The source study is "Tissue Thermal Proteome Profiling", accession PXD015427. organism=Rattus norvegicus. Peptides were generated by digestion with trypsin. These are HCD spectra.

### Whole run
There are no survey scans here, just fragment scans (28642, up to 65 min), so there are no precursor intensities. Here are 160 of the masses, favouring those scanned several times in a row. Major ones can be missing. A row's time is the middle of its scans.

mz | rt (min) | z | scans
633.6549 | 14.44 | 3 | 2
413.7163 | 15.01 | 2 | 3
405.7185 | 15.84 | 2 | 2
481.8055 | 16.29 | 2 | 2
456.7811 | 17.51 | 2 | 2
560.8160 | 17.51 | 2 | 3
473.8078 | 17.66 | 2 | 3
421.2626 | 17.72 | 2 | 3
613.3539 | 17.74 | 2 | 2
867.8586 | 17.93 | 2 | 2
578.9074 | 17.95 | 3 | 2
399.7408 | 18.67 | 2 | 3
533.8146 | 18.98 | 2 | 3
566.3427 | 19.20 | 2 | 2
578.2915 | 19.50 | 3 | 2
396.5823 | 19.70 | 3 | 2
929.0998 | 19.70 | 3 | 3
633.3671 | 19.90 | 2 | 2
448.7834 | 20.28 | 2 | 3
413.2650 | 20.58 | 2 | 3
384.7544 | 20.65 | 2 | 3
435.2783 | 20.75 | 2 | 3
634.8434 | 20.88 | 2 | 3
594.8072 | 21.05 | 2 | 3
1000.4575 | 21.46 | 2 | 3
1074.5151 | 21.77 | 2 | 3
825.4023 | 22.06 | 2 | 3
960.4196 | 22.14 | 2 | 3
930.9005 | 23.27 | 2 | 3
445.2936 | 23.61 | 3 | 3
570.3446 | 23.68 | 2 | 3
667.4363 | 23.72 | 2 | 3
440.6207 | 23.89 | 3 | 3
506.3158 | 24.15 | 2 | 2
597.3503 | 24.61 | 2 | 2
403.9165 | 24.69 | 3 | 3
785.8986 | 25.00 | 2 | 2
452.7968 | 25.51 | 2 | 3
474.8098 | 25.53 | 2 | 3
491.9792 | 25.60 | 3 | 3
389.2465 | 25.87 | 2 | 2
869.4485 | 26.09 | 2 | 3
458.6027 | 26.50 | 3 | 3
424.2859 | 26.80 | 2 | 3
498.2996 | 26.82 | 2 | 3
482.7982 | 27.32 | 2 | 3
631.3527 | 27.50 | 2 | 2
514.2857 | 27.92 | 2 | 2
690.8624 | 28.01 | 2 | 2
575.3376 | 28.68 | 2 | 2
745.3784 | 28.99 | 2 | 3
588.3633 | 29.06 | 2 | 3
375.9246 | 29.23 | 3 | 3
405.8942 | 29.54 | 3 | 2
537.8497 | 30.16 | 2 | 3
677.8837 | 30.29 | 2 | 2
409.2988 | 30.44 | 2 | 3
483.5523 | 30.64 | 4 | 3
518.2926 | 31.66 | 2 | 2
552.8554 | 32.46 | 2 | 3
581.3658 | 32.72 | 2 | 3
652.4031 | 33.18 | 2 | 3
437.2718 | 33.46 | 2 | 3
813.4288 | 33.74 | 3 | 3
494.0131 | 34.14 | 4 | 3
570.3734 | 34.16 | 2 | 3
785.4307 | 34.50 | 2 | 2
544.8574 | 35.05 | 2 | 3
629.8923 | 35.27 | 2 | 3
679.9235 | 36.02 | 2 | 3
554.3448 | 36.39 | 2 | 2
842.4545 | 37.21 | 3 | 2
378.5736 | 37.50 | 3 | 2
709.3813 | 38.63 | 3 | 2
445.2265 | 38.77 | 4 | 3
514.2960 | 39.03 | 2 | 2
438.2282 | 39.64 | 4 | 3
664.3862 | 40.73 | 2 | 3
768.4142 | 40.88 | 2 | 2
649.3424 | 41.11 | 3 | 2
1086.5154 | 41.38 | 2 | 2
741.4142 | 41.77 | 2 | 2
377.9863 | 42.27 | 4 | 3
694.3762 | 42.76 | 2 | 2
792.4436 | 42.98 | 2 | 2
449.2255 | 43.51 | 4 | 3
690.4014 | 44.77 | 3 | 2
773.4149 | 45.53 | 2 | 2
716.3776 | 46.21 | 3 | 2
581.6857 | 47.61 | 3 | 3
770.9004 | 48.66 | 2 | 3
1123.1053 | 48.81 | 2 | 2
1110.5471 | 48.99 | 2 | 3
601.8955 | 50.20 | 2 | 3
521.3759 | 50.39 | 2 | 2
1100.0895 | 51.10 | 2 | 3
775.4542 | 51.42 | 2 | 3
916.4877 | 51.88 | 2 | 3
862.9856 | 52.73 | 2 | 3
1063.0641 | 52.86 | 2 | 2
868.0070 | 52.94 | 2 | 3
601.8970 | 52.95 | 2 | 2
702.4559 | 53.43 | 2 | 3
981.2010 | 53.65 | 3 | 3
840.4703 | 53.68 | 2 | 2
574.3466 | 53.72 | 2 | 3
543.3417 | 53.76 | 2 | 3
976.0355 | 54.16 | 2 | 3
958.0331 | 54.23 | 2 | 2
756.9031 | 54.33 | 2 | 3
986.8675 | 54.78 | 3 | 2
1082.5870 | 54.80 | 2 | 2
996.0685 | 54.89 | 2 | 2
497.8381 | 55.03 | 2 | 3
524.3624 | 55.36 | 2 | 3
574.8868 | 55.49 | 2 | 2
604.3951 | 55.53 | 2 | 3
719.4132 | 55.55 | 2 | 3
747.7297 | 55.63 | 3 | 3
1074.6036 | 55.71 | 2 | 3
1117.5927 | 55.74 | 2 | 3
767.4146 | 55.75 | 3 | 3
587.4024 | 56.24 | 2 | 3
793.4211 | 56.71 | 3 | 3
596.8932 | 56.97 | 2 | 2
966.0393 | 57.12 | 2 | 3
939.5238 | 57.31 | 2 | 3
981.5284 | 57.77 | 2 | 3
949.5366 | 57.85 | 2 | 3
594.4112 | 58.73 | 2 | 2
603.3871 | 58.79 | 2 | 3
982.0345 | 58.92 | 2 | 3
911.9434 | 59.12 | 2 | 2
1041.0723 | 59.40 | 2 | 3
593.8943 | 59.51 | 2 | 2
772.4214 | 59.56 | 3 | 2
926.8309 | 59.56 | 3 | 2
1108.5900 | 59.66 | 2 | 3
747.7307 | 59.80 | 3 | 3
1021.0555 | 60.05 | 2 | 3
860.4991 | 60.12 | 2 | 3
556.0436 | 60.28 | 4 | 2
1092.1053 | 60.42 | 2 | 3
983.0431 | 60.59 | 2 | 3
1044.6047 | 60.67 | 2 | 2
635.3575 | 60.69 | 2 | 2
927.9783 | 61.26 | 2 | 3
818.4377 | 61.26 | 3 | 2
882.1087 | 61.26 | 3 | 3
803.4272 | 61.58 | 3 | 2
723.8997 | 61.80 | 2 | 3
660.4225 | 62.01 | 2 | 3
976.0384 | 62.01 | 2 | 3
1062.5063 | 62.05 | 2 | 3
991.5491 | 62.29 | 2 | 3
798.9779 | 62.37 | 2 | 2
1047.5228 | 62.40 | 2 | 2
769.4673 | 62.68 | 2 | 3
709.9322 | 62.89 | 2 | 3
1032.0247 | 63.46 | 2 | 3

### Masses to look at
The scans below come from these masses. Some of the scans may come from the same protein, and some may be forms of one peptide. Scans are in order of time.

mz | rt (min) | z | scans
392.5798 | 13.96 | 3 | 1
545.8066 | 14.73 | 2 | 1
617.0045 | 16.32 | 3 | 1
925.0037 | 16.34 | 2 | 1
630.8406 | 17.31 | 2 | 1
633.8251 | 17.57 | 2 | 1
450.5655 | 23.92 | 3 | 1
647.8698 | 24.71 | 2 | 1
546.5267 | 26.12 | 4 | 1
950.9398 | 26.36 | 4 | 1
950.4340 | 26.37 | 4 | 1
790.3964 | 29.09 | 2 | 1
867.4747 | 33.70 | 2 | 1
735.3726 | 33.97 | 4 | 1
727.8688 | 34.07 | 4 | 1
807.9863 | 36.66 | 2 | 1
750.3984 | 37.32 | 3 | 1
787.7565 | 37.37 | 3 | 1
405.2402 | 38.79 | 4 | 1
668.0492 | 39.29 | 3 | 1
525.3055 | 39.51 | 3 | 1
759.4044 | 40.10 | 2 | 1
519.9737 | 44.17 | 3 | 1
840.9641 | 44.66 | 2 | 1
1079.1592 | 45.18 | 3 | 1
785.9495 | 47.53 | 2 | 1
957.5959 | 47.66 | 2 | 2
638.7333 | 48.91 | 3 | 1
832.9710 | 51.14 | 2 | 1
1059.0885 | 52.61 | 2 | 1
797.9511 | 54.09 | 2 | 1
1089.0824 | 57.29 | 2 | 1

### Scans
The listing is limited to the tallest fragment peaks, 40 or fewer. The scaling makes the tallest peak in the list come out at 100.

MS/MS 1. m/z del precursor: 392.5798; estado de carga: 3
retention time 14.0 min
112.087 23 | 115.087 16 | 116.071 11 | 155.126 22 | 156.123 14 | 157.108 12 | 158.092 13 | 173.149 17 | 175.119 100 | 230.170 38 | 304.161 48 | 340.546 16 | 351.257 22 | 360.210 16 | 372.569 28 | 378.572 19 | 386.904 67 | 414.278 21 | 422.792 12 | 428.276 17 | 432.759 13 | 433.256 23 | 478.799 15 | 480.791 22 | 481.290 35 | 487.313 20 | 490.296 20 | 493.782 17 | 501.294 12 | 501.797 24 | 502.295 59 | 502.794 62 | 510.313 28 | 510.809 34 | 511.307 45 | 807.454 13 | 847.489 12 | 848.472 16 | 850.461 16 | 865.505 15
Assignments: none made
Putative IDs: unknown

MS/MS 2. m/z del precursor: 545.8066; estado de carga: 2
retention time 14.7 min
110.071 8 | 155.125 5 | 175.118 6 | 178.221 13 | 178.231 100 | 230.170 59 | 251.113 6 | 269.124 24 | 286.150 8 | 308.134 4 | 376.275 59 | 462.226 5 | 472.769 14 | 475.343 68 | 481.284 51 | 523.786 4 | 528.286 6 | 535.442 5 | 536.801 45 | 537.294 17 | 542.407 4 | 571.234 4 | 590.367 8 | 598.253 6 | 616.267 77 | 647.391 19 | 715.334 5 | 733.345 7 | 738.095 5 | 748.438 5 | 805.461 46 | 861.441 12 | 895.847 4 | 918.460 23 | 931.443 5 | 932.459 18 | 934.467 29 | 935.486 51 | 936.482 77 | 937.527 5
Assignments: b6+ = 616.267; y2+ = 475.343; y1+ = 376.275; cleaved tag = 230.170; y7++ = 481.284; y6+ = 805.461; precursor-H2O++ = 536.801; b2-NH3+ = 269.124; y4+ = 647.391; precursor-NH3++ = 537.294; y7-NH3++ = 472.769; y3+ = 590.367; b2+ = 286.150; b6-H2O+ = 598.253; b7+ = 715.334; y5+ = 748.438
Putative IDs:
#1 ERGTGDVK(tmt) (confident, 99%)
From: RAN binding protein 1 (Ranbp1, D4A2G9)

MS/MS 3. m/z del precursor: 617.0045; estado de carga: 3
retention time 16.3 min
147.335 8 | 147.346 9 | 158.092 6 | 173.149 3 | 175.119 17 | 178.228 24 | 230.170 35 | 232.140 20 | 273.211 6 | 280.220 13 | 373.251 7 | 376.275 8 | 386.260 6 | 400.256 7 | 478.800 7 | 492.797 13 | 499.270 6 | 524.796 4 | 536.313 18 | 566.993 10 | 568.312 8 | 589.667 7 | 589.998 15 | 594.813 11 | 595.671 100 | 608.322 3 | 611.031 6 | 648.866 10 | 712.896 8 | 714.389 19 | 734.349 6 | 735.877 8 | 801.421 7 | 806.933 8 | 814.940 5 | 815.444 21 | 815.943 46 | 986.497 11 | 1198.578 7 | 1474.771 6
Assignments: precursor-CH4SO+++ = 595.671; cleaved tag = 230.170; y6+ = 714.389; y1+ = 175.119; y9+ = 986.497; b6++ = 568.312; y11-CH4SO+ = 1198.578; y7+ = 801.421; y1-NH3+ = 158.092; b5++ = 524.796; b7-NH3++ = 608.322
Putative IDs:
#1 (tmt)-K(tmt)M(ox)EGQSPQQVSR (fairly confident, 90%)
From: Tax1-binding protein 1 homolog (Tax1bp1, Q66HA4)

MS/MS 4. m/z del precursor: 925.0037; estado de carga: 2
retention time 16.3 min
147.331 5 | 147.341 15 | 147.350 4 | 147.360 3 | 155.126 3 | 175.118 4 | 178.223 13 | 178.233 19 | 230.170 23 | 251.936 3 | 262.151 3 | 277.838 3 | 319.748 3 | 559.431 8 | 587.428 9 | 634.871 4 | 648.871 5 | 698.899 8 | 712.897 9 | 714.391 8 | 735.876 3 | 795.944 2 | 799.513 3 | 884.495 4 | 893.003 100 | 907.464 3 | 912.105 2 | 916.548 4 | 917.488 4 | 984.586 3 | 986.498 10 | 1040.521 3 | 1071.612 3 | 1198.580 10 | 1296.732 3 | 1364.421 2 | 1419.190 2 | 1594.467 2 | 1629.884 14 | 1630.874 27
Same neutral mass as scan 3, at another charge and at about the same time. The peaks in common include that scan's y1+, y6+ and y9+.
Assignments: precursor-CH4SO++ = 893.003; cleaved tag = 230.170; y11-CH4SO+ = 1198.580; y9+ = 986.498; b1+ = 587.428; y6+ = 714.391; a1+ = 559.431; y1+ = 175.118; b5-CH4SO+ = 984.586; y2+ = 262.151; b8-CH4SO+ = 1296.732; b6-CH4SO+ = 1071.612
Putative IDs:
#1 (tmt)-K(tmt)M(ox)EGQSPQQVSR (fairly confident, 90%)
From: Tax1-binding protein 1 homolog (Tax1bp1, Q66HA4)

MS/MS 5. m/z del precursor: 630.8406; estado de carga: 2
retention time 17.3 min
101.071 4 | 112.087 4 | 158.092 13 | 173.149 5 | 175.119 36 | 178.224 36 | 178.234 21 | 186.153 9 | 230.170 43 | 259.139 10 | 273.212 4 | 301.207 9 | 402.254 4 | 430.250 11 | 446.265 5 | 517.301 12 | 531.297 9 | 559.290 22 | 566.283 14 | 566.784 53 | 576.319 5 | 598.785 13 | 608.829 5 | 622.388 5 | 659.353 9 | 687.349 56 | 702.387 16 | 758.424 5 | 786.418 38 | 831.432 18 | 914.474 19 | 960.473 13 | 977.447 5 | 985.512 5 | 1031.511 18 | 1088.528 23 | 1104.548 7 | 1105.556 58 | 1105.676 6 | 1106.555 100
Assignments: b4+ = 687.349; cleaved tag = 230.170; b5+ = 786.418; y1+ = 175.119; b3+ = 559.290; b6+ = 914.474; y7+ = 831.432; y6+ = 702.387; y1-NH3+ = 158.092; y8+ = 960.473; b2+ = 430.250; y2-NH3+ = 259.139; a4+ = 659.353; a3+ = 531.297; b1+ = 301.207; b7+ = 985.512; a5+ = 758.424; R-NH3 immonium = 112.087; a1+ = 273.212; a2+ = 402.254; Q immonium = 101.071
Putative IDs:
#1 (tmt)-AEEQVQATR (confident, 99%)
From: Tax1-binding protein 1 homolog (Tax1bp1, Q66HA4)

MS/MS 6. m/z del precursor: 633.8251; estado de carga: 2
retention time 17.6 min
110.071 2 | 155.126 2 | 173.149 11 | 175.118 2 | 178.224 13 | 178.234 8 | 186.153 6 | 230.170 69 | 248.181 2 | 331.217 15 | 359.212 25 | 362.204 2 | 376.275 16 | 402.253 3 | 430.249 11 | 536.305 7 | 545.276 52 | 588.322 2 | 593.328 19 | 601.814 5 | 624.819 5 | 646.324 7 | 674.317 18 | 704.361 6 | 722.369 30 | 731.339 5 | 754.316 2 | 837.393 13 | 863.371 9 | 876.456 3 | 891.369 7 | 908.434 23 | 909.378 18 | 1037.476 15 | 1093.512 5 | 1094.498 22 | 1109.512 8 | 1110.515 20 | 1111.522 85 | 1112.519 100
Assignments: cleaved tag = 230.170; b3+ = 545.276; y4+ = 722.369; b1+ = 359.212; y6+ = 908.434; y3+ = 593.328; b4+ = 674.317; y1+ = 376.275; a1+ = 331.217; y5+ = 837.393; b2+ = 430.249; a6+ = 863.371; y2+ = 536.305; b6+ = 891.369; a4+ = 646.324; y4-H2O+ = 704.361; precursor-H2O++ = 624.819; b5+ = 731.339; a2+ = 402.253
Putative IDs:
#1 (tmt)-EADEGC(cam)K(tmt) (confident, 99%)
From: Regulation of nuclear pre-mRNA domain-containing protein (Rprd1b, B5DEK0)

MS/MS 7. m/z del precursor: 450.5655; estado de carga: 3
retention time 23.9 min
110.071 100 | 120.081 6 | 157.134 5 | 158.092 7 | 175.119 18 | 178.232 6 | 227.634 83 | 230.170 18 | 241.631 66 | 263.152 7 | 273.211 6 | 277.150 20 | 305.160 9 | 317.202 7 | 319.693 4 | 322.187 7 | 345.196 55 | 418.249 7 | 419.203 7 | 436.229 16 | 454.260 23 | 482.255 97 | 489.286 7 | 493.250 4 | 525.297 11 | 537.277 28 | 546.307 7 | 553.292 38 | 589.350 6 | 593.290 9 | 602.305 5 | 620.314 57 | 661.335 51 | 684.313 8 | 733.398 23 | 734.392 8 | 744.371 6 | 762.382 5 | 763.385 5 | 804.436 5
Assignments: H immonium = 110.071; b2+ = 482.255; b2++ = 241.631; y5-CH4SO+ = 620.314; b1+ = 345.196; b3+ = 553.292; y4+ = 537.277; a2+ = 454.260; y6-CH4SO+ = 733.398; b3++ = 277.150; y1+ = 175.119; cleaved tag = 230.170; y3+ = 436.229; a3+ = 525.297; y2-NH3+ = 305.160; y5+ = 684.313; y1-NH3+ = 158.092; a1+ = 317.202; y3-NH3+ = 419.203; y2+ = 322.187; F immonium = 120.081; y7-CH4SO+ = 804.436
Putative IDs:
#1 (tmt)-DHALM(ox)TNFR (confident, 99%)
From: Phenylalanine--tRNA ligase alpha subunit (Syce2, A0ABK0L757)

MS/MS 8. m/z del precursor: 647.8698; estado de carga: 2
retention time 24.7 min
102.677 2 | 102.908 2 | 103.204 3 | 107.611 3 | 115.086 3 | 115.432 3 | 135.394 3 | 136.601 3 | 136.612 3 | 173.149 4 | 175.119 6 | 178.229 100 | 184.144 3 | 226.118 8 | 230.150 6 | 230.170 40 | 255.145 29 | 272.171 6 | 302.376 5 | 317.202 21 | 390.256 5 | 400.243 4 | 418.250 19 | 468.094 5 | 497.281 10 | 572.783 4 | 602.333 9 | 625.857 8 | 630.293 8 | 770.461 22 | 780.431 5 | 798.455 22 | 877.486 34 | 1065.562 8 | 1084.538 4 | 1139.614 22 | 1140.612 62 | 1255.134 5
Assignments: cleaved tag = 230.170; y8+ = 877.486; y2-NH3+ = 255.145; b6+ = 798.455; a6+ = 770.461; b1+ = 317.202; b2+ = 418.250; y4+ = 497.281; b4+ = 602.333; y2+ = 272.171; y1+ = 175.119; a2+ = 390.256; y7+ = 780.431
Putative IDs:
#1 (tmt)-STPSPVPQPR (confident, 99%)
From: Histone-lysine N-methyltransferase, H3 lysine-79 specific (Dot1l, A6K8H0)

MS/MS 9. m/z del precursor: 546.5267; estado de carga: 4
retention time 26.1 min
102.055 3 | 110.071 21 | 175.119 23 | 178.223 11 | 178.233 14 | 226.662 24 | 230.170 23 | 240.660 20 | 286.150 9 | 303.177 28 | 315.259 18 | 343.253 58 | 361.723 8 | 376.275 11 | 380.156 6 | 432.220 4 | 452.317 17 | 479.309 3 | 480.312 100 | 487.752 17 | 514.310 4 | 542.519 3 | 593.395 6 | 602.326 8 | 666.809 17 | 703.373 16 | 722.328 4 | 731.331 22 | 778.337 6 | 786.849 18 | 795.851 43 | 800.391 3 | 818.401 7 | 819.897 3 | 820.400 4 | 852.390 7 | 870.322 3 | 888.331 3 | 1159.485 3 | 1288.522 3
Assignments: b2+ = 480.312; b1+ = 343.253; y13++ = 795.851; y2+ = 303.177; cleaved tag = 230.170; y1+ = 175.119; y12++ = 731.331; H immonium = 110.071; b2++ = 240.660; a1+ = 315.259; y13-H2O++ = 786.849; y8++ = 487.752; a2+ = 452.317; y11++ = 666.809; y6+ = 703.373; y2-NH3+ = 286.150; y5+ = 602.326; b4++ = 361.723; y7+ = 818.401; y14++ = 852.390; b3+ = 593.395; y12-H2O++ = 722.328; b12++ M+1 = 820.400; y3+ = 432.220; E immonium = 102.055; b12++ = 819.897; y7-H2O+ = 800.391
Putative IDs:
#1 (tmt)-IHIEENEDRDTGLEQR (confident, 99%)
From: Tetratricopeptide repeat protein 17 (Ttc17, B5DEL3)

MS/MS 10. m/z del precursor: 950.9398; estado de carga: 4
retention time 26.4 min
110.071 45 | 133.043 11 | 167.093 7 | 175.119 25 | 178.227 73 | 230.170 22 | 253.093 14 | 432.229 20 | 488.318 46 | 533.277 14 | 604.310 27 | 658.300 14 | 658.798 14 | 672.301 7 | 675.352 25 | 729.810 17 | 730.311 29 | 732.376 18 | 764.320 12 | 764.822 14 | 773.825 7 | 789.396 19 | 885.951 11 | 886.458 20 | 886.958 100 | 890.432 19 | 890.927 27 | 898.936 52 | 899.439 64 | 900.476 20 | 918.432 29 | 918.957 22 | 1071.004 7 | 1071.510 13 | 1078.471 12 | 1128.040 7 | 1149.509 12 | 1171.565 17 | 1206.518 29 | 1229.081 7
Assignments: y16++ M+1 = 899.439; y16++ = 898.936; y4+ = 488.318; H immonium = 110.071; b13++ M+1 = 730.311; b8+ = 918.432; b11+ = 1206.518; b4+ = 604.310; y16-NH3++ M+1 = 890.927; y1+ = 175.119; b5+ = 675.352; cleaved tag = 230.170; b2+ = 432.229; y8+ = 900.476; y16-NH3++ = 890.432; b7+ = 789.396; b6+ = 732.376; b13++ = 729.810; b14-H2O++ M+1 = 764.822; b3+ = 533.277; HD internal = 253.093; y19++ M+1 = 1071.510; b9+ = 1078.471; b10+ = 1149.509; b14-H2O++ = 764.320; C(cam) immonium = 133.043; b12++ = 672.301; y19++ = 1071.004
Putative IDs:
#1 (tmt)-SDTAAGGEC(cam)AGHDSLSQEPPGC(cam)SNQRPAEDLTVR at M+2 (fairly confident, 90%)
From: UBX domain-containing protein 4 (Ubxn4, Q5HZY0)

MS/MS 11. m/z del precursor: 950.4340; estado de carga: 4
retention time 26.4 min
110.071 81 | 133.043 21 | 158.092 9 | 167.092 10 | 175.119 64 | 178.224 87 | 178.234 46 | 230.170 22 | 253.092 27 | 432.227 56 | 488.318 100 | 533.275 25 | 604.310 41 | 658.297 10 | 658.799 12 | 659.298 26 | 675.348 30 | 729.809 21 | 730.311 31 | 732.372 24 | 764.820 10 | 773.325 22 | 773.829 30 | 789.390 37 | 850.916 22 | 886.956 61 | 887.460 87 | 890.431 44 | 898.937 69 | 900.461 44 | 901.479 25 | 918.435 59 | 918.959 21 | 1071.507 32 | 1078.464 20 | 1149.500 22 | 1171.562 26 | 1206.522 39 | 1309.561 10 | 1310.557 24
Assignments: y4+ = 488.318; H immonium = 110.071; y16++ = 898.937; y1+ = 175.119; b8+ = 918.435; b2+ = 432.227; y16-NH3++ = 890.431; b4+ = 604.310; b11+ = 1206.522; b7+ = 789.390; b13++ M+1 = 730.311; b5+ = 675.348; b14++ M+1 = 773.829; HD internal = 253.092; b3+ = 533.275; b6+ = 732.372; cleaved tag = 230.170; b10+ = 1149.500; b14++ = 773.325; C(cam) immonium = 133.043; b13++ = 729.809; b9+ = 1078.464; y1-NH3+ = 158.092
Putative IDs:
#1 (tmt)-SDTAAGGEC(cam)AGHDSLSQEPPGC(cam)SNQRPAEDLTVR (fairly confident, 90%)
From: UBX domain-containing protein 4 (Ubxn4, Q5HZY0)

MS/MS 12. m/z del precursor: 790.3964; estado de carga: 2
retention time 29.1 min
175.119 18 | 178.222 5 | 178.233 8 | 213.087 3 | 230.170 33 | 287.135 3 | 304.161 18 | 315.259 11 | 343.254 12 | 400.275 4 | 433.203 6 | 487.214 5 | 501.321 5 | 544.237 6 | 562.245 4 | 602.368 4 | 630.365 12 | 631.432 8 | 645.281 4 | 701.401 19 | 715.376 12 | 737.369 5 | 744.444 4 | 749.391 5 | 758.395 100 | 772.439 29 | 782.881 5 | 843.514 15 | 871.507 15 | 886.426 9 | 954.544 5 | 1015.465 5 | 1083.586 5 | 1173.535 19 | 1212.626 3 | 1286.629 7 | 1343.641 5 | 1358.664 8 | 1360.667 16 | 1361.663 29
Assignments: precursor-CH4SO++ = 758.395; cleaved tag = 230.170; b6+ = 772.439; y11-CH4SO+ = 1173.535; b5+ = 701.401; y1+ = 175.119; y2+ = 304.161; a7+ = 843.514; b7+ = 871.507; b4+ = 630.365; b1+ = 343.254; a1+ = 315.259; y8-CH4SO+ = 886.426; y4-H2O+ = 544.237; y3+ = 433.203; b3+ = 501.321; b8-CH4SO+ = 954.544; b9-CH4SO+ = 1083.586; y9-CH4SO+ = 1015.465; a6+ = 744.444; b2+ = 400.275; y4+ = 562.245; a4+ = 602.368; y5-CH4SO+ = 645.281; y2-NH3+ = 287.135; b10-CH4SO+ = 1212.626
Putative IDs:
#1 (tmt)-LGTEAAVM(ox)EEER (confident, 99%)
From: JmjC domain-containing protein 8 (Jmjd8, Q6AY40)

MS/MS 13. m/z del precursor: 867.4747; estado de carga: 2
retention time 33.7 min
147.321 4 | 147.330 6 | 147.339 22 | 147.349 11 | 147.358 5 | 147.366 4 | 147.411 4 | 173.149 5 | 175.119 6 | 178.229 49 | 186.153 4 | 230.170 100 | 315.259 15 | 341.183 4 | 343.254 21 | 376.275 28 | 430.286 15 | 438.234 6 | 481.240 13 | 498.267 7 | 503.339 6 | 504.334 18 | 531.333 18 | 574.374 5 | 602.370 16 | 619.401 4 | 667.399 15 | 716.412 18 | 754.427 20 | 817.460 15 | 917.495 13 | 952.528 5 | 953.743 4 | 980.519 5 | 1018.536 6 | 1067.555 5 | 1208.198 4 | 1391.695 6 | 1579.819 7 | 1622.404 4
Assignments: cleaved tag = 230.170; y1+ = 376.275; b1+ = 343.254; y4+ = 754.427; y2+ = 504.334; b3+ = 531.333; b5+ = 716.412; b4+ = 602.370; y3+ = 667.399; b2+ = 430.286; b6+ = 817.460; a1+ = 315.259; y5+ = 917.495; y6+ = 1018.536; a3+ = 503.339; y10+ = 1391.695; b8+ = 1067.555; a7+ = 952.528; a4+ = 574.374; b7+ = 980.519
Putative IDs:
#1 (tmt)-LSTANTYSYQK(tmt) (confident, 99%)
From: JmjC domain-containing protein 8 (Jmjd8, Q6AY40)

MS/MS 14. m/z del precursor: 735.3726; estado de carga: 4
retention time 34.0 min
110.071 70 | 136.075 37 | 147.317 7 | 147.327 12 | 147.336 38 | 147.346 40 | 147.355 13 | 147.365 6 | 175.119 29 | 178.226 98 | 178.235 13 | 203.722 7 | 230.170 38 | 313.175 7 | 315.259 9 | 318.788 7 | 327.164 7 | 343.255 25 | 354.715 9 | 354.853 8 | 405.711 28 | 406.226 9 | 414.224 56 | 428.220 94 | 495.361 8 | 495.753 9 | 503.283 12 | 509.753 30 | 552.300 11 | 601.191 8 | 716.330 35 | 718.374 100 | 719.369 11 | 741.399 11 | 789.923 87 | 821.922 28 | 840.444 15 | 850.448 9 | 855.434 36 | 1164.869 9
Assignments: b4+ = 718.374; b5++ = 428.220; H immonium = 110.071; cleaved tag = 230.170; Y immonium = 136.075; b5+ = 855.434; y7+ = 716.330; b6++ = 509.753; y1+ = 175.119; b1+ = 343.255; b2+ = 503.283; precursor-CH4SO++++ = 719.369; a1+ = 315.259
Putative IDs:
#1 (tmt)-IC(cam)TNHYITPM(ox)M(ox)ELK(tmt)PNAGSDR (fairly confident, 90%)
From: a variant or close relative of RAN binding protein 1 (Ranbp1, D4A2G9)

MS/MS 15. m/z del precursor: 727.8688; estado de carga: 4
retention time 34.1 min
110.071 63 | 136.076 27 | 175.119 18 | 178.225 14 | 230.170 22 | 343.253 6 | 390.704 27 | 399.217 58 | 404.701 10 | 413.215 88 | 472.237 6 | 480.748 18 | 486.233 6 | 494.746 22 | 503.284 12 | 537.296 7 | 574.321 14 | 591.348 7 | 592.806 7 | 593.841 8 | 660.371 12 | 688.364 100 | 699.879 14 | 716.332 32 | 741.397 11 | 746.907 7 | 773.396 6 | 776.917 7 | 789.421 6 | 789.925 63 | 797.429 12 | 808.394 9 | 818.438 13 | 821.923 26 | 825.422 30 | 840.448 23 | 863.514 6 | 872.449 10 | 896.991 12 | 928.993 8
Assignments: b4+ = 688.364; b5++ = 413.215; H immonium = 110.071; y7+ = 716.332; b5+ = 825.422; Y immonium = 136.076; b6++ = 494.746; cleaved tag = 230.170; y1+ = 175.119; b3+ = 574.321; a4+ = 660.371; a5+ = 797.429; b2+ = 503.284; b5-NH3++ = 404.701; b5-NH3+ = 808.394; y9++ = 593.841; y8++ = 537.296; b8-H2O++ = 592.806; b1+ = 343.253; b6-NH3++ = 486.233
Putative IDs:
#1 (tmt)-IC(cam)ANHYITPM(ox)M(ox)ELK(tmt)PNAGSDR (confident, 99%)
From: RAN binding protein 1 (Ranbp1, D4A2G9)

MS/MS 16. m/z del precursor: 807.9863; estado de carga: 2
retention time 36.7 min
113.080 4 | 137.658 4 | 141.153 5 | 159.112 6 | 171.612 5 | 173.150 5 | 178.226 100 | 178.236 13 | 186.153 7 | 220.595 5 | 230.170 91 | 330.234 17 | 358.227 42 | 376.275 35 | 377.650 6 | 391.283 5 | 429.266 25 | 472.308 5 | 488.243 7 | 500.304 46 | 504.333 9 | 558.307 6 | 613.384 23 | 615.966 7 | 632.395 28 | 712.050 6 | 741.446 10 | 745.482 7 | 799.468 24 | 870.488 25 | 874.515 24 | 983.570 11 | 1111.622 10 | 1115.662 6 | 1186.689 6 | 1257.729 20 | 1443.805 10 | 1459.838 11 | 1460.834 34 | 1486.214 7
Assignments: cleaved tag = 230.170; b3+ = 500.304; b1+ = 358.227; y1+ = 376.275; y3+ = 632.395; b6+ = 870.488; b2+ = 429.266; y5+ = 874.515; precursor-NH3++ = 799.468; b4+ = 613.384; y9+ = 1257.729; a1+ = 330.234; b7+ = 983.570; b5+ = 741.446; b8+ = 1111.622; y2+ = 504.333; y4+ = 745.482; y8+ = 1186.689; y7+ = 1115.662; a3+ = 472.308
Putative IDs:
#1 (tmt)-QAAIQELQQK(tmt) (confident, 99%)
From: 5-azacytidine induced gene 1 (Predicted), isoform CRA_a (Cep131, A6HLA8)

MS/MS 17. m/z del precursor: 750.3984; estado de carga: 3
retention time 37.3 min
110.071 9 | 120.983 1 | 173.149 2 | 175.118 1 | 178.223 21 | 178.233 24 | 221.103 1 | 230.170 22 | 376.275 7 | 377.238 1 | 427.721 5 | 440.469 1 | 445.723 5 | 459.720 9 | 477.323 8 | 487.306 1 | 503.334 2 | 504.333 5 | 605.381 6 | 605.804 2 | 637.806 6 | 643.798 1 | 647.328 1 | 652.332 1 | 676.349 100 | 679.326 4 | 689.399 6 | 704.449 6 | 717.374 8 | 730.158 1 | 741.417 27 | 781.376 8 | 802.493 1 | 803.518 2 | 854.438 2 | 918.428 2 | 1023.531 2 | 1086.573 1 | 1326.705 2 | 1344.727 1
Assignments: cleaved tag = 230.170; H immonium = 110.071; b5++ = 459.720; b4-CH4SO+ = 717.374; b4+ = 781.376; y1+ = 376.275; y4+ = 704.449; y3+ = 605.381; b9++ = 637.806; y2+ = 504.333; b10-H2O++ = 679.326; y5+ = 803.518; b5+ = 918.428; b5-CH4SO+ = 854.438; y2-NH3+ = 487.306; b3+ = 652.332
Putative IDs:
#1 (tmt)-QM(ox)FEHIGADTAVVTQK(tmt) (fairly confident, 90%)
From: Disintegrin and metalloproteinase domain-containing protein 2 (Adam2, Q63202)

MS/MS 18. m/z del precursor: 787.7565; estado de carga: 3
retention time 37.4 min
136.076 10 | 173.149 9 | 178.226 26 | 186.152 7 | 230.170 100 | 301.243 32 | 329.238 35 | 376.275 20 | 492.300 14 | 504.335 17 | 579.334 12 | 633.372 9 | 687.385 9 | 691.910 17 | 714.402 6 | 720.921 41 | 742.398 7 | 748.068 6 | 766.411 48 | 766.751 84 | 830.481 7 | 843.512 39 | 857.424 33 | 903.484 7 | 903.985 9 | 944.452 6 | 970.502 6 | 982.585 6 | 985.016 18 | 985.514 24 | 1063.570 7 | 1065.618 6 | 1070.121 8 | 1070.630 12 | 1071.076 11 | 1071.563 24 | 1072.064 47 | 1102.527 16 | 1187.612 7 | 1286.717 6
Assignments: cleaved tag = 230.170; y5+ = 843.512; b1+ = 329.238; b5+ = 857.424; a1+ = 301.243; y1+ = 376.275; y2+ = 504.335; b8+ = 1102.527; b2+ = 492.300; b3+ = 579.334; Y immonium = 136.076; y3+ = 633.372; b4+ = 742.398; a4+ = 714.402; b6+ = 944.452; y6-NH3+ = 982.585
Putative IDs:
#1 (tmt)-VYSYDSTGIM(ox)RPLEQK(tmt) (confident, 99%)
From: Disintegrin and metalloproteinase domain-containing protein 2 (Adam2, Q63202)

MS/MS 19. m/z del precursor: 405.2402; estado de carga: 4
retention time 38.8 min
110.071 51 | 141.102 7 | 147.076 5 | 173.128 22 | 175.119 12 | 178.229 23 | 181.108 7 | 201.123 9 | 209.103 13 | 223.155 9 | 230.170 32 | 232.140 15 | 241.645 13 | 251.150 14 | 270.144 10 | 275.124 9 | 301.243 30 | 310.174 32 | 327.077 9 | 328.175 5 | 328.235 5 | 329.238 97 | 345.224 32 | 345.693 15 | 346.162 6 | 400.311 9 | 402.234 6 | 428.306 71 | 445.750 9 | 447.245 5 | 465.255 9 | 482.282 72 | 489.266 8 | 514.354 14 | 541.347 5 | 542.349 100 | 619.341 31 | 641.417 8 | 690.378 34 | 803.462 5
Assignments: b3+ = 542.349; b1+ = 329.238; y4+ = 482.282; b2+ = 428.306; H immonium = 110.071; y6+ = 690.378; y5++ = 310.174; cleaved tag = 230.170; y3+ = 345.224; y5+ = 619.341; a1+ = 301.243; SL-CO internal = 173.128; y2+ = 232.140; y6++ = 345.693; HL internal = 251.150; a3+ = 514.354; y4++ = 241.645; AH internal = 209.103; y1+ = 175.119; a2+ = 400.311; SL internal = 201.123; y8++ = 445.750; HH internal = 275.124; y4-NH3+ = 465.255; HL-CO internal = 223.155; b4+ = 641.417; y9++ = 489.266; AH-CO internal = 181.108; y7++ = 402.234; AHH internal = 346.162; y7+ = 803.462
Putative IDs:
#1 (tmt)-VVNVSSLAHHLGR (confident, 99%)
From: NADP-retinol dehydrogenase (Rdh11, Q6TUD3)

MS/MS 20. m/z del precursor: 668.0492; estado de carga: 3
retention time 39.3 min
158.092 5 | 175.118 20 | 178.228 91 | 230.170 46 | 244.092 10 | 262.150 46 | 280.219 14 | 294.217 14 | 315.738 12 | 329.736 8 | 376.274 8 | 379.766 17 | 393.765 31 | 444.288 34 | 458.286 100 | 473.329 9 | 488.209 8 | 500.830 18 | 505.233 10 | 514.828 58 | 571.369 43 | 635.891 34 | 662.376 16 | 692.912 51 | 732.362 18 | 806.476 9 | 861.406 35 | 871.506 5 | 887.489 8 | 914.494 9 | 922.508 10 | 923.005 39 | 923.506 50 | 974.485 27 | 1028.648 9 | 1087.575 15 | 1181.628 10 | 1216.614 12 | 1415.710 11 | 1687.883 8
Assignments: b4++ = 458.286; b5++ = 514.828; b8++ = 692.912; y2+ = 262.150; cleaved tag = 230.170; b6++ = 571.369; y7+ = 861.406; b7++ = 635.891; b3++ = 393.765; y8+ = 974.485; y1+ = 175.118; y6+ = 732.362; precursor-NH3+++ = 662.376; y9+ = 1087.575; b1++ = 294.217; y10+ = 1216.614; y12+ = 1415.710; y4+ = 505.233; EN internal = 244.092; b10++ = 806.476; b5+ = 1028.648; y4-NH3+ = 488.209; b2++ = 329.736; y1-NH3+ = 158.092
Putative IDs:
#1 (tmt)-K(tmt)AQELIENINESR (confident, 99%)
From: Phenylalanine--tRNA ligase alpha subunit (Syce2, A0ABK0L757)

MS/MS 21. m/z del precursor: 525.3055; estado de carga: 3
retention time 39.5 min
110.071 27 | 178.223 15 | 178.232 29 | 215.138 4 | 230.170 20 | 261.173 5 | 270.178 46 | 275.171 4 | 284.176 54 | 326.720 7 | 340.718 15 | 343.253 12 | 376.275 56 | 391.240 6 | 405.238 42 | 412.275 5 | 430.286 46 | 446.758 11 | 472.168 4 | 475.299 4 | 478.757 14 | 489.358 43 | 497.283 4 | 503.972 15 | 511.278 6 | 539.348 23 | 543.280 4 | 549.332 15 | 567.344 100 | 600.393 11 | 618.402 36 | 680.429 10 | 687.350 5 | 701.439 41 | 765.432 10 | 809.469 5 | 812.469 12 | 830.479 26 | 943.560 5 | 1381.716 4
Assignments: b3+ = 567.344; y1+ = 376.275; b3++ = 284.176; b2+ = 430.286; y2+ = 489.358; b5++ = 405.238; y4-CH4SO+ = 701.439; y3+ = 618.402; H immonium = 110.071; y5-CH4SO+ = 830.479; a3+ = 539.348; cleaved tag = 230.170; b3-H2O+ = 549.332; b4++ = 340.718; precursor-CH4SO+++ = 503.972; b6++ = 478.757; b1+ = 343.253; y3-H2O+ = 600.393; b4+ = 680.429; y4+ = 765.432; b5+ = 809.469; b2-H2O+ = 412.275; y6-CH4SO+ = 943.560; b7++ = 543.280; b3-H2O++ = 275.171
Putative IDs:
#1 (tmt)-ISHLEM(ox)ELK(tmt) (confident, 99%)
From: Phenylalanine--tRNA ligase alpha subunit (Syce2, A0ABK0L757)

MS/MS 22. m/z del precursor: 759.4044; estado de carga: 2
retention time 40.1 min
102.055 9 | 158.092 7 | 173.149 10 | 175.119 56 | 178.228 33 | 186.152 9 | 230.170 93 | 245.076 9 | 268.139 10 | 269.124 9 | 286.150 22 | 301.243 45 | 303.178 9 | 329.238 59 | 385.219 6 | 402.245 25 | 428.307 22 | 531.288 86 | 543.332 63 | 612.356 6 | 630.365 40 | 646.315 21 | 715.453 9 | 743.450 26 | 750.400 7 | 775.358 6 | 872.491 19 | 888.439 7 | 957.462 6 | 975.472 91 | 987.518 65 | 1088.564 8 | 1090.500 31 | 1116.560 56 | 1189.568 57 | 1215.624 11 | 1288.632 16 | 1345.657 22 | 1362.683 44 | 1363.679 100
Assignments: cleaved tag = 230.170; y8+ = 975.472; y4+ = 531.288; b7+ = 987.518; b3+ = 543.332; b1+ = 329.238; y10+ = 1189.568; y1+ = 175.119; b8+ = 1116.560; a1+ = 301.243; b4+ = 630.365; y9+ = 1090.500; b5+ = 743.450; y3+ = 402.245; y2-NH3+ = 286.150; b2+ = 428.307; y5+ = 646.315; b6+ = 872.491; b9+ = 1215.624; ED internal = 245.076; y2+ = 303.178; E immonium = 102.055; a5+ = 715.453; a8+ = 1088.564; precursor-H2O++ = 750.400; y7+ = 888.439; y1-NH3+ = 158.092; b4-H2O+ = 612.356; y6+ = 775.358; y3-NH3+ = 385.219; y8-H2O+ = 957.462
Putative IDs:
#1 (tmt)-VVDSIEDEVQR (confident, 99%)
From: Phenylalanine--tRNA ligase alpha subunit (Syce2, A0ABK0L757)

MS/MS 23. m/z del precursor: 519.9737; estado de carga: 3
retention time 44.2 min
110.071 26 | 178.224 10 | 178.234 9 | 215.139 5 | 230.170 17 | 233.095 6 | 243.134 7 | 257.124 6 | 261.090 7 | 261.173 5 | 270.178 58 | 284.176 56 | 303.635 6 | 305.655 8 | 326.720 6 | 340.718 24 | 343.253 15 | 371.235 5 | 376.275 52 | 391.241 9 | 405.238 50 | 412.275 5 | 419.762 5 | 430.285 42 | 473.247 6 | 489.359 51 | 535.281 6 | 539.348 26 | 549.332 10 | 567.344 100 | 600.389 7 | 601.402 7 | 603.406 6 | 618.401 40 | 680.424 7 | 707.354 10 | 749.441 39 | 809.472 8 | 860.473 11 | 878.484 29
Relative to scan 21, this peptide measures about 16.00 Da lighter. Recurring here: that scan's b3++, b4+, b4++, b5+, b5++, y1+, y2+ and y3+. Shifted by that mass, divided by the ion's charge: scan 21's b7++ to 535.281, y4+ to 749.441.
Assignments: b3+ = 567.344; b3++ = 284.176; y1+ = 376.275; y2+ = 489.359; b5++ = 405.238; b2+ = 430.285; y3+ = 618.401; y4+ = 749.441; y5+ = 878.484; a3+ = 539.348; H immonium = 110.071; b4++ = 340.718; cleaved tag = 230.170; b1+ = 343.253; y5-H2O+ = 860.473; b3-H2O+ = 549.332; b5+ = 809.472; LE internal = 243.134; b4+ = 680.424; y3-H2O+ = 600.389; EM internal = 261.090; b7++ = 535.281; EM-CO internal = 233.095; LE-CO internal = 215.139; b2-H2O+ = 412.275
Putative IDs:
#1 (tmt)-ISHLEMELK(tmt) (confident, 99%)
From: Phenylalanine--tRNA ligase alpha subunit (Syce2, A0ABK0L757)

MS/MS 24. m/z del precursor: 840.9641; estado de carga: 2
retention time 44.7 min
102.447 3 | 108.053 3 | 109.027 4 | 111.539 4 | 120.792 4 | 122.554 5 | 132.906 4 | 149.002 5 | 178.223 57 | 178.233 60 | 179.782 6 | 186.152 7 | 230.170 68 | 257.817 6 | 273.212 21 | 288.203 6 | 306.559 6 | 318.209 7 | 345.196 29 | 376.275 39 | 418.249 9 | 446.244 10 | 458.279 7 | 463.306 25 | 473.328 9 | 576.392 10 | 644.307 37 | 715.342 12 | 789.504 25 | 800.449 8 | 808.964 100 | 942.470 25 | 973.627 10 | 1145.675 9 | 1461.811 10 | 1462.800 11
Assignments: precursor-CH4SO++ = 808.964; cleaved tag = 230.170; y1+ = 376.275; b4-CH4SO+ = 644.307; b1+ = 345.196; y2+ = 463.306; b7-CH4SO+ = 942.470; y5+ = 789.504; b5-CH4SO+ = 715.342; y3+ = 576.392; y7+ = 973.627; b2+ = 446.244; a2+ = 418.249
Putative IDs:
#1 (tmt)-DTM(ox)DAINVLSK(tmt) (confident, 99%)
From: Pseudouridylate synthase 7 homolog (Pus7, A0A8I5ZQ13)

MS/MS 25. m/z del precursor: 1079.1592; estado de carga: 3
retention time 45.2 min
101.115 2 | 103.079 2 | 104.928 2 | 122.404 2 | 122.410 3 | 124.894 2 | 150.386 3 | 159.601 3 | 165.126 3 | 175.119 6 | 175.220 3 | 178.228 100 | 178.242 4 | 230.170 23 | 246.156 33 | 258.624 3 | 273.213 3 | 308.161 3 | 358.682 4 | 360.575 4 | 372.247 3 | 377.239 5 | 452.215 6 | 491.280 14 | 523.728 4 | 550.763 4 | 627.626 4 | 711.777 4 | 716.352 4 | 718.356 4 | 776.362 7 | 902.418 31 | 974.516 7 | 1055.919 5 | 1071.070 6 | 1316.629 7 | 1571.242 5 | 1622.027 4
Assignments: y2+ = 246.156; b6+ = 902.418; cleaved tag = 230.170; y8+ = 776.362; y1+ = 175.119; b1+ = 377.239; b4+ = 716.352; b4++ = 358.682
Putative IDs:
#1 (tmt)-FSHDADPEVSYNSIFAM(ox)GM(ox)VGSGTNNAR (tentative, 60%)
From: 26S proteasome non-ATPase regulatory subunit 2 (Psmd2, Q4FZT9), if the peptide is right

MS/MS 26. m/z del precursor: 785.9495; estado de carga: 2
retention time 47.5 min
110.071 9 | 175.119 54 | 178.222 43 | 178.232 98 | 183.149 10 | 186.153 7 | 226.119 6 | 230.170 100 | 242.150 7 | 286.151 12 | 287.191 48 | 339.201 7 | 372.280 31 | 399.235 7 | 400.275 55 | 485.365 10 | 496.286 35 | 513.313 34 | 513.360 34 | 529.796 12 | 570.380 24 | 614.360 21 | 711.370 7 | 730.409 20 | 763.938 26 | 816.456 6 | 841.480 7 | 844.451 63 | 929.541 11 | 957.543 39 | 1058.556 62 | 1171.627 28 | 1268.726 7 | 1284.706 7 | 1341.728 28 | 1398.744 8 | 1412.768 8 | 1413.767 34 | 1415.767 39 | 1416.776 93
Assignments: cleaved tag = 230.170; b6+ = 844.451; y9+ = 1058.556; b2+ = 400.275; y1+ = 175.119; b1+ = 287.191; b7+ = 957.543; y4-NH3+ = 496.286; b3+ = 513.360; y4+ = 513.313; a2+ = 372.280; y10+ = 1171.627; b4+ = 570.380; y5+ = 614.360; b5+ = 730.409; y2-NH3+ = 286.151; a7+ = 929.541; a3+ = 485.365; b10+ = 1268.726; y7+ = 841.480; LQ internal = 242.150; PLQ internal = 339.201; y11+ = 1284.706; y3-NH3+ = 399.235; a6+ = 816.456
Putative IDs:
#1 (tmt)-GLLGC(cam)NITPLQR (confident, 99%)
From: 26S proteasome non-ATPase regulatory subunit 9 (Psmd9, Q9WTV5)

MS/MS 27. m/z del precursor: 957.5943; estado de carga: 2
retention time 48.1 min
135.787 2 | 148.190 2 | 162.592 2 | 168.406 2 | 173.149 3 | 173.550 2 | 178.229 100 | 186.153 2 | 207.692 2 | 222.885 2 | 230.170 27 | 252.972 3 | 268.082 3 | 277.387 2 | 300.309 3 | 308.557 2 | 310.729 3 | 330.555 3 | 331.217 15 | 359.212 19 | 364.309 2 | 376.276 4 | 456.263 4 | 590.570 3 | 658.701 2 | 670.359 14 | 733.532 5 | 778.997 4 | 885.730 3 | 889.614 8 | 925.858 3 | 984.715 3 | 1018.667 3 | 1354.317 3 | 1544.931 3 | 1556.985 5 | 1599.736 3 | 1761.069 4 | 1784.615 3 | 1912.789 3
Assignments: cleaved tag = 230.170; b1+ = 359.212; a1+ = 331.217; b4+ = 670.359; y4+ = 889.614; y2+ = 733.532; y1+ = 376.276; b2+ = 456.263; y5+ = 1018.667
Putative IDs:
#1 (tmt)-EPVDIIEGVK(tmt)K(tmt) (confident, 99%)
From: Succinate--CoA ligase [ADP-forming] subunit beta, mitochondrial (Sucla2, F1LM47)

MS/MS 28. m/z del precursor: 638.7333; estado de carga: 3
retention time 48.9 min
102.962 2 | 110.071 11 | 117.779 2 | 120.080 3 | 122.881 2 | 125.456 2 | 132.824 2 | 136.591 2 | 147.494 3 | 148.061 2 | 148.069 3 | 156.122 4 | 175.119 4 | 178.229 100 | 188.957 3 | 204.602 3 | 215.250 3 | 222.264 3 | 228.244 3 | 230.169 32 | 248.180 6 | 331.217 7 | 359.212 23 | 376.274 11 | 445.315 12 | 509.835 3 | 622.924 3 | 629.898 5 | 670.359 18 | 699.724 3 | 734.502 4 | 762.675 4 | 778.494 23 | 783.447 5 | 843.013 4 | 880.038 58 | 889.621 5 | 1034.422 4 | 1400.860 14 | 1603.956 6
Same neutral mass as scan 27, in a different charge state. Shared peaks include that scan's b1+, b4+, y1+ and y4+.
Assignments: cleaved tag = 230.169; y10++ = 778.494; b1+ = 359.212; b4+ = 670.359; y4++ = 445.315; y1+ = 376.274; a1+ = 331.217; y4+ = 889.621; b5+ = 783.447; y7++ = 622.924; y5++ = 509.835
Putative IDs:
#1 (tmt)-EPVDIIEGVK(tmt)K(tmt) (confident, 99%)
From: Succinate--CoA ligase [ADP-forming] subunit beta, mitochondrial (Sucla2, F1LM47)

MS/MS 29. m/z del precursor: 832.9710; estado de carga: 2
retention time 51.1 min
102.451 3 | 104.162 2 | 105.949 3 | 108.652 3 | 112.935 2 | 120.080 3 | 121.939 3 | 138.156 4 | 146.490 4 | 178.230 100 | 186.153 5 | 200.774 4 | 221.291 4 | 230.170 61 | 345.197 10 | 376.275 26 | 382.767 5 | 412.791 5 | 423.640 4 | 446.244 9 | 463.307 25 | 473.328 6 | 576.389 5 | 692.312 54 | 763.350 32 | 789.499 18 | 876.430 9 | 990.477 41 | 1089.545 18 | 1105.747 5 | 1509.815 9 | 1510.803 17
Compared with scan 24, the neutral mass is about 15.99 Da lighter. The peaks in common include that scan's b1+, b2+, y1+, y2+, y3+ and y5+.
Assignments: cleaved tag = 230.170; b4+ = 692.312; b7+ = 990.477; b5+ = 763.350; y1+ = 376.275; y2+ = 463.307; b8+ = 1089.545; y5+ = 789.499; b1+ = 345.197; b6+ = 876.430; b2+ = 446.244; y3+ = 576.389
Putative IDs:
#1 (tmt)-DTMDAINVLSK(tmt) (confident, 99%)
From: Pseudouridylate synthase 7 homolog (Pus7, A0A8I5ZQ13)

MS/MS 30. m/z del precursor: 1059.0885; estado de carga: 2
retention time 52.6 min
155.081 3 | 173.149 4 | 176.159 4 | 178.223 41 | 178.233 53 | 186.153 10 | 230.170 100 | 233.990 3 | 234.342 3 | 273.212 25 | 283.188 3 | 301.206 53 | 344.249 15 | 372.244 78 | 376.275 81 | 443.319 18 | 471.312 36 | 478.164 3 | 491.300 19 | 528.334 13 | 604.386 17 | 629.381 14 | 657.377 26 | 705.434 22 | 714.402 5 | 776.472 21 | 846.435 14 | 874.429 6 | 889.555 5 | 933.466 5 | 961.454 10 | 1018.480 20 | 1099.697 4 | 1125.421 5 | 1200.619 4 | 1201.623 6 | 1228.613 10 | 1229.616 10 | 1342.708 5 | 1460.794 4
Assignments: cleaved tag = 230.170; y1+ = 376.275; b2+ = 372.244; b1+ = 301.206; b3+ = 471.312; b5+ = 657.377; a1+ = 273.212; y4+ = 705.434; y5+ = 776.472; b9+ = 1018.480; y2+ = 491.300; a3+ = 443.319; y3+ = 604.386; a2+ = 344.249; a5+ = 629.381; a7+ = 846.435; b4+ = 528.334; b11+ M+1 = 1229.616; b8+ = 961.454; b11+ = 1228.613; b7+ = 874.429; a11+ M+1 = 1201.623; b6+ = 714.402; a8+ = 933.466; y6+ = 889.555; a11+ = 1200.619; y8+ = 1099.697; y12+ = 1460.794; GP internal = 155.081
Putative IDs:
#1 (tmt)-AAVGEGC(cam)SGPLLATLDK(tmt) (confident, 99%)
From: Fucose kinase (Fcsk, A0ABK0LNN2)

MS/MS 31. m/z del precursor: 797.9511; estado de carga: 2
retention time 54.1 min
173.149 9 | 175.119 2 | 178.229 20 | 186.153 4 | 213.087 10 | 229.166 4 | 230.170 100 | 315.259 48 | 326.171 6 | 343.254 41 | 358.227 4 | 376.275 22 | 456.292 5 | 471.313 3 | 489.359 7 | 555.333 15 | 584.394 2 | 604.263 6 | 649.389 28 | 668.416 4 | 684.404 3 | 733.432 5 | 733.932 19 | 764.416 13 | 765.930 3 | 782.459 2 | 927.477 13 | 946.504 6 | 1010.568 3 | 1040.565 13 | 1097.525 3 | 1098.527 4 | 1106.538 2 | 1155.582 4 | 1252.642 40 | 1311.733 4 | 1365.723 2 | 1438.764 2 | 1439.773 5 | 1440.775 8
Assignments: cleaved tag = 230.170; a1+ = 315.259; b1+ = 343.254; y8+ = 1252.642; y3+ = 649.389; y1+ = 376.275; b3+ = 555.333; y5+ = 927.477; y4+ = 764.416; y6+ = 1040.565; PD internal = 213.087; y2+ = 489.359; PDI internal = 326.171; b6+ = 946.504; PDIYD internal = 604.263; y7+ = 1155.582; b4+ = 668.416; b7+ = 1106.538
Putative IDs:
#1 (tmt)-IPDIYDC(cam)IK(tmt) (confident, 99%)
From: Inositol hexakisphosphate and diphosphoinositol-pentakisphosphate kinase (Ppip5k2, A0ABK0LQY2)

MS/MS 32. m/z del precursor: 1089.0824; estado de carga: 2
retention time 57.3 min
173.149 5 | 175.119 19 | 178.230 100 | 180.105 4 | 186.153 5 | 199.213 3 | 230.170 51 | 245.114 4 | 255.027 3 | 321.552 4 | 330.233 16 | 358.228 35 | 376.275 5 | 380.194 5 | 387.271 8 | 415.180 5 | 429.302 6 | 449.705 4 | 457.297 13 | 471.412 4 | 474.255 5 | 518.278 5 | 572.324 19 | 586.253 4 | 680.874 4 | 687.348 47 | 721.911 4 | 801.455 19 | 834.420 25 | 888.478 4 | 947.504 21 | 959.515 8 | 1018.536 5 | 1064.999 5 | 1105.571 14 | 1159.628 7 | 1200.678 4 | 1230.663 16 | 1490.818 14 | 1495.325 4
Assignments: cleaved tag = 230.170; b4+ = 687.348; b1+ = 358.228; b5+ = 834.420; b6+ = 947.504; y1+ = 175.119; b3+ = 572.324; a1+ = 330.233; y12+ = 1230.663; b8+ = 1105.571; y14+ = 1490.818; b2+ = 457.297; y9+ = 959.515; y3+ = 387.271; y11+ = 1159.628; a2+ = 429.302; b7+ = 1018.536; PSTE internal = 415.180; y8+ = 888.478
Putative IDs:
#1 (tmt)-QVDDFLASIASPSTEVLR (confident, 99%)
From: Inositol hexakisphosphate and diphosphoinositol-pentakisphosphate kinase (Ppip5k2, A0ABK0LQY2)

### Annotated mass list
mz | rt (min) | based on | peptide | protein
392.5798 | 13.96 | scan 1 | not assigned | -
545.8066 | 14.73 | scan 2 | ERGTGDVK(tmt) | Ranbp1
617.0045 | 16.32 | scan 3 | (tmt)-K(tmt)M(ox)EGQSPQQVSR | Tax1bp1
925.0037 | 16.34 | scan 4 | (tmt)-K(tmt)M(ox)EGQSPQQVSR | Tax1bp1
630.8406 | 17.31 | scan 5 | (tmt)-AEEQVQATR | Tax1bp1
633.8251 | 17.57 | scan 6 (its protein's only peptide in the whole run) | (tmt)-EADEGC(cam)K(tmt) | Rprd1b (rests on one peptide)
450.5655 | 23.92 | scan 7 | (tmt)-DHALM(ox)TNFR | Syce2
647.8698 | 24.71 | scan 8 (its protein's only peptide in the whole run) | (tmt)-STPSPVPQPR | Dot1l (rests on one peptide)
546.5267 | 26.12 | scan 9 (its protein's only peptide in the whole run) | (tmt)-IHIEENEDRDTGLEQR | Ttc17 (rests on one peptide)
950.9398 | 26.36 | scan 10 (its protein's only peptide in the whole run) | (tmt)-SDTAAGGEC(cam)AGHDSLSQEPPGC(cam)SNQRPAEDLTVR at M+2 | Ubxn4 (rests on one peptide)
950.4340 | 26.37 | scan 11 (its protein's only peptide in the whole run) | (tmt)-SDTAAGGEC(cam)AGHDSLSQEPPGC(cam)SNQRPAEDLTVR | Ubxn4 (rests on one peptide)
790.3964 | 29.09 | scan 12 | (tmt)-LGTEAAVM(ox)EEER | Jmjd8
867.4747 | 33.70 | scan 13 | (tmt)-LSTANTYSYQK(tmt) | Jmjd8
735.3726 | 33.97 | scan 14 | (tmt)-IC(cam)TNHYITPM(ox)M(ox)ELK(tmt)PNAGSDR | a variant or close relative of Ranbp1
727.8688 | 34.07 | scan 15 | (tmt)-IC(cam)ANHYITPM(ox)M(ox)ELK(tmt)PNAGSDR | Ranbp1
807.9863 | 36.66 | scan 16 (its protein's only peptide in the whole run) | (tmt)-QAAIQELQQK(tmt) | Cep131 (rests on one peptide)
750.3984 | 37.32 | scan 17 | (tmt)-QM(ox)FEHIGADTAVVTQK(tmt) | Adam2
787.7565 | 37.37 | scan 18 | (tmt)-VYSYDSTGIM(ox)RPLEQK(tmt) | Adam2
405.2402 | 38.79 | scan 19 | (tmt)-VVNVSSLAHHLGR | Rdh11
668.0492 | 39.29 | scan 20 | (tmt)-K(tmt)AQELIENINESR | Syce2
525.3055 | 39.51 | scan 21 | (tmt)-ISHLEM(ox)ELK(tmt) | Syce2
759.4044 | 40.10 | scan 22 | (tmt)-VVDSIEDEVQR | Syce2
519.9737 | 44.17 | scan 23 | (tmt)-ISHLEMELK(tmt) | Syce2
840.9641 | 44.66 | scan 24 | (tmt)-DTM(ox)DAINVLSK(tmt) | Pus7
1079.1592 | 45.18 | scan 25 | (tmt)-FSHDADPEVSYNSIFAM(ox)GM(ox)VGSGTNNAR (uncertain) | Psmd2, if the peptide is right
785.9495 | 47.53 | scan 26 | (tmt)-GLLGC(cam)NITPLQR | Psmd9
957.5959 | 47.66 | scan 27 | (tmt)-EPVDIIEGVK(tmt)K(tmt) | Sucla2
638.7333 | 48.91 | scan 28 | (tmt)-EPVDIIEGVK(tmt)K(tmt) | Sucla2
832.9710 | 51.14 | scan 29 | (tmt)-DTMDAINVLSK(tmt) | Pus7
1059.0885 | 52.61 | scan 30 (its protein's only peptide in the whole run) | (tmt)-AAVGEGC(cam)SGPLLATLDK(tmt) | Fcsk (rests on one peptide)
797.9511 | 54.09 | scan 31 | (tmt)-IPDIYDC(cam)IK(tmt) | Ppip5k2
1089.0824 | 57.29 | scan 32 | (tmt)-QVDDFLASIASPSTEVLR | Ppip5k2

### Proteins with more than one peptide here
- Scans 2, 14 and 15: 3 peptides of RAN binding protein 1 (Ranbp1, D4A2G9) or of its close relatives.
- Scans 3, 4 and 5: 2 peptides of Tax1-binding protein 1 homolog (Tax1bp1, Q66HA4). These scans cover residues 359-367 and 626-637 of its 813 residues.
- Scans 7, 20, 21, 22 and 23: 4 peptides of Phenylalanine--tRNA ligase alpha subunit (Syce2, A0ABK0L757). These scans cover residues 128-138, 485-497, 500-508 and 551-559 of its 591 residues.
- Scans 12 and 13: 2 peptides of JmjC domain-containing protein 8 (Jmjd8, Q6AY40). These scans cover residues 36-47 and 102-112 of its 269 residues.
- Scans 17 and 18: 2 peptides of Disintegrin and metalloproteinase domain-containing protein 2 (Adam2, Q63202). These scans cover residues 78-93 and 195-210 of its 737 residues.
- Scans 31 and 32: 2 peptides of Inositol hexakisphosphate and diphosphoinositol-pentakisphosphate kinase (Ppip5k2, A0ABK0LQY2). These scans cover residues 723-731 and 1141-1158 of its 1242 residues.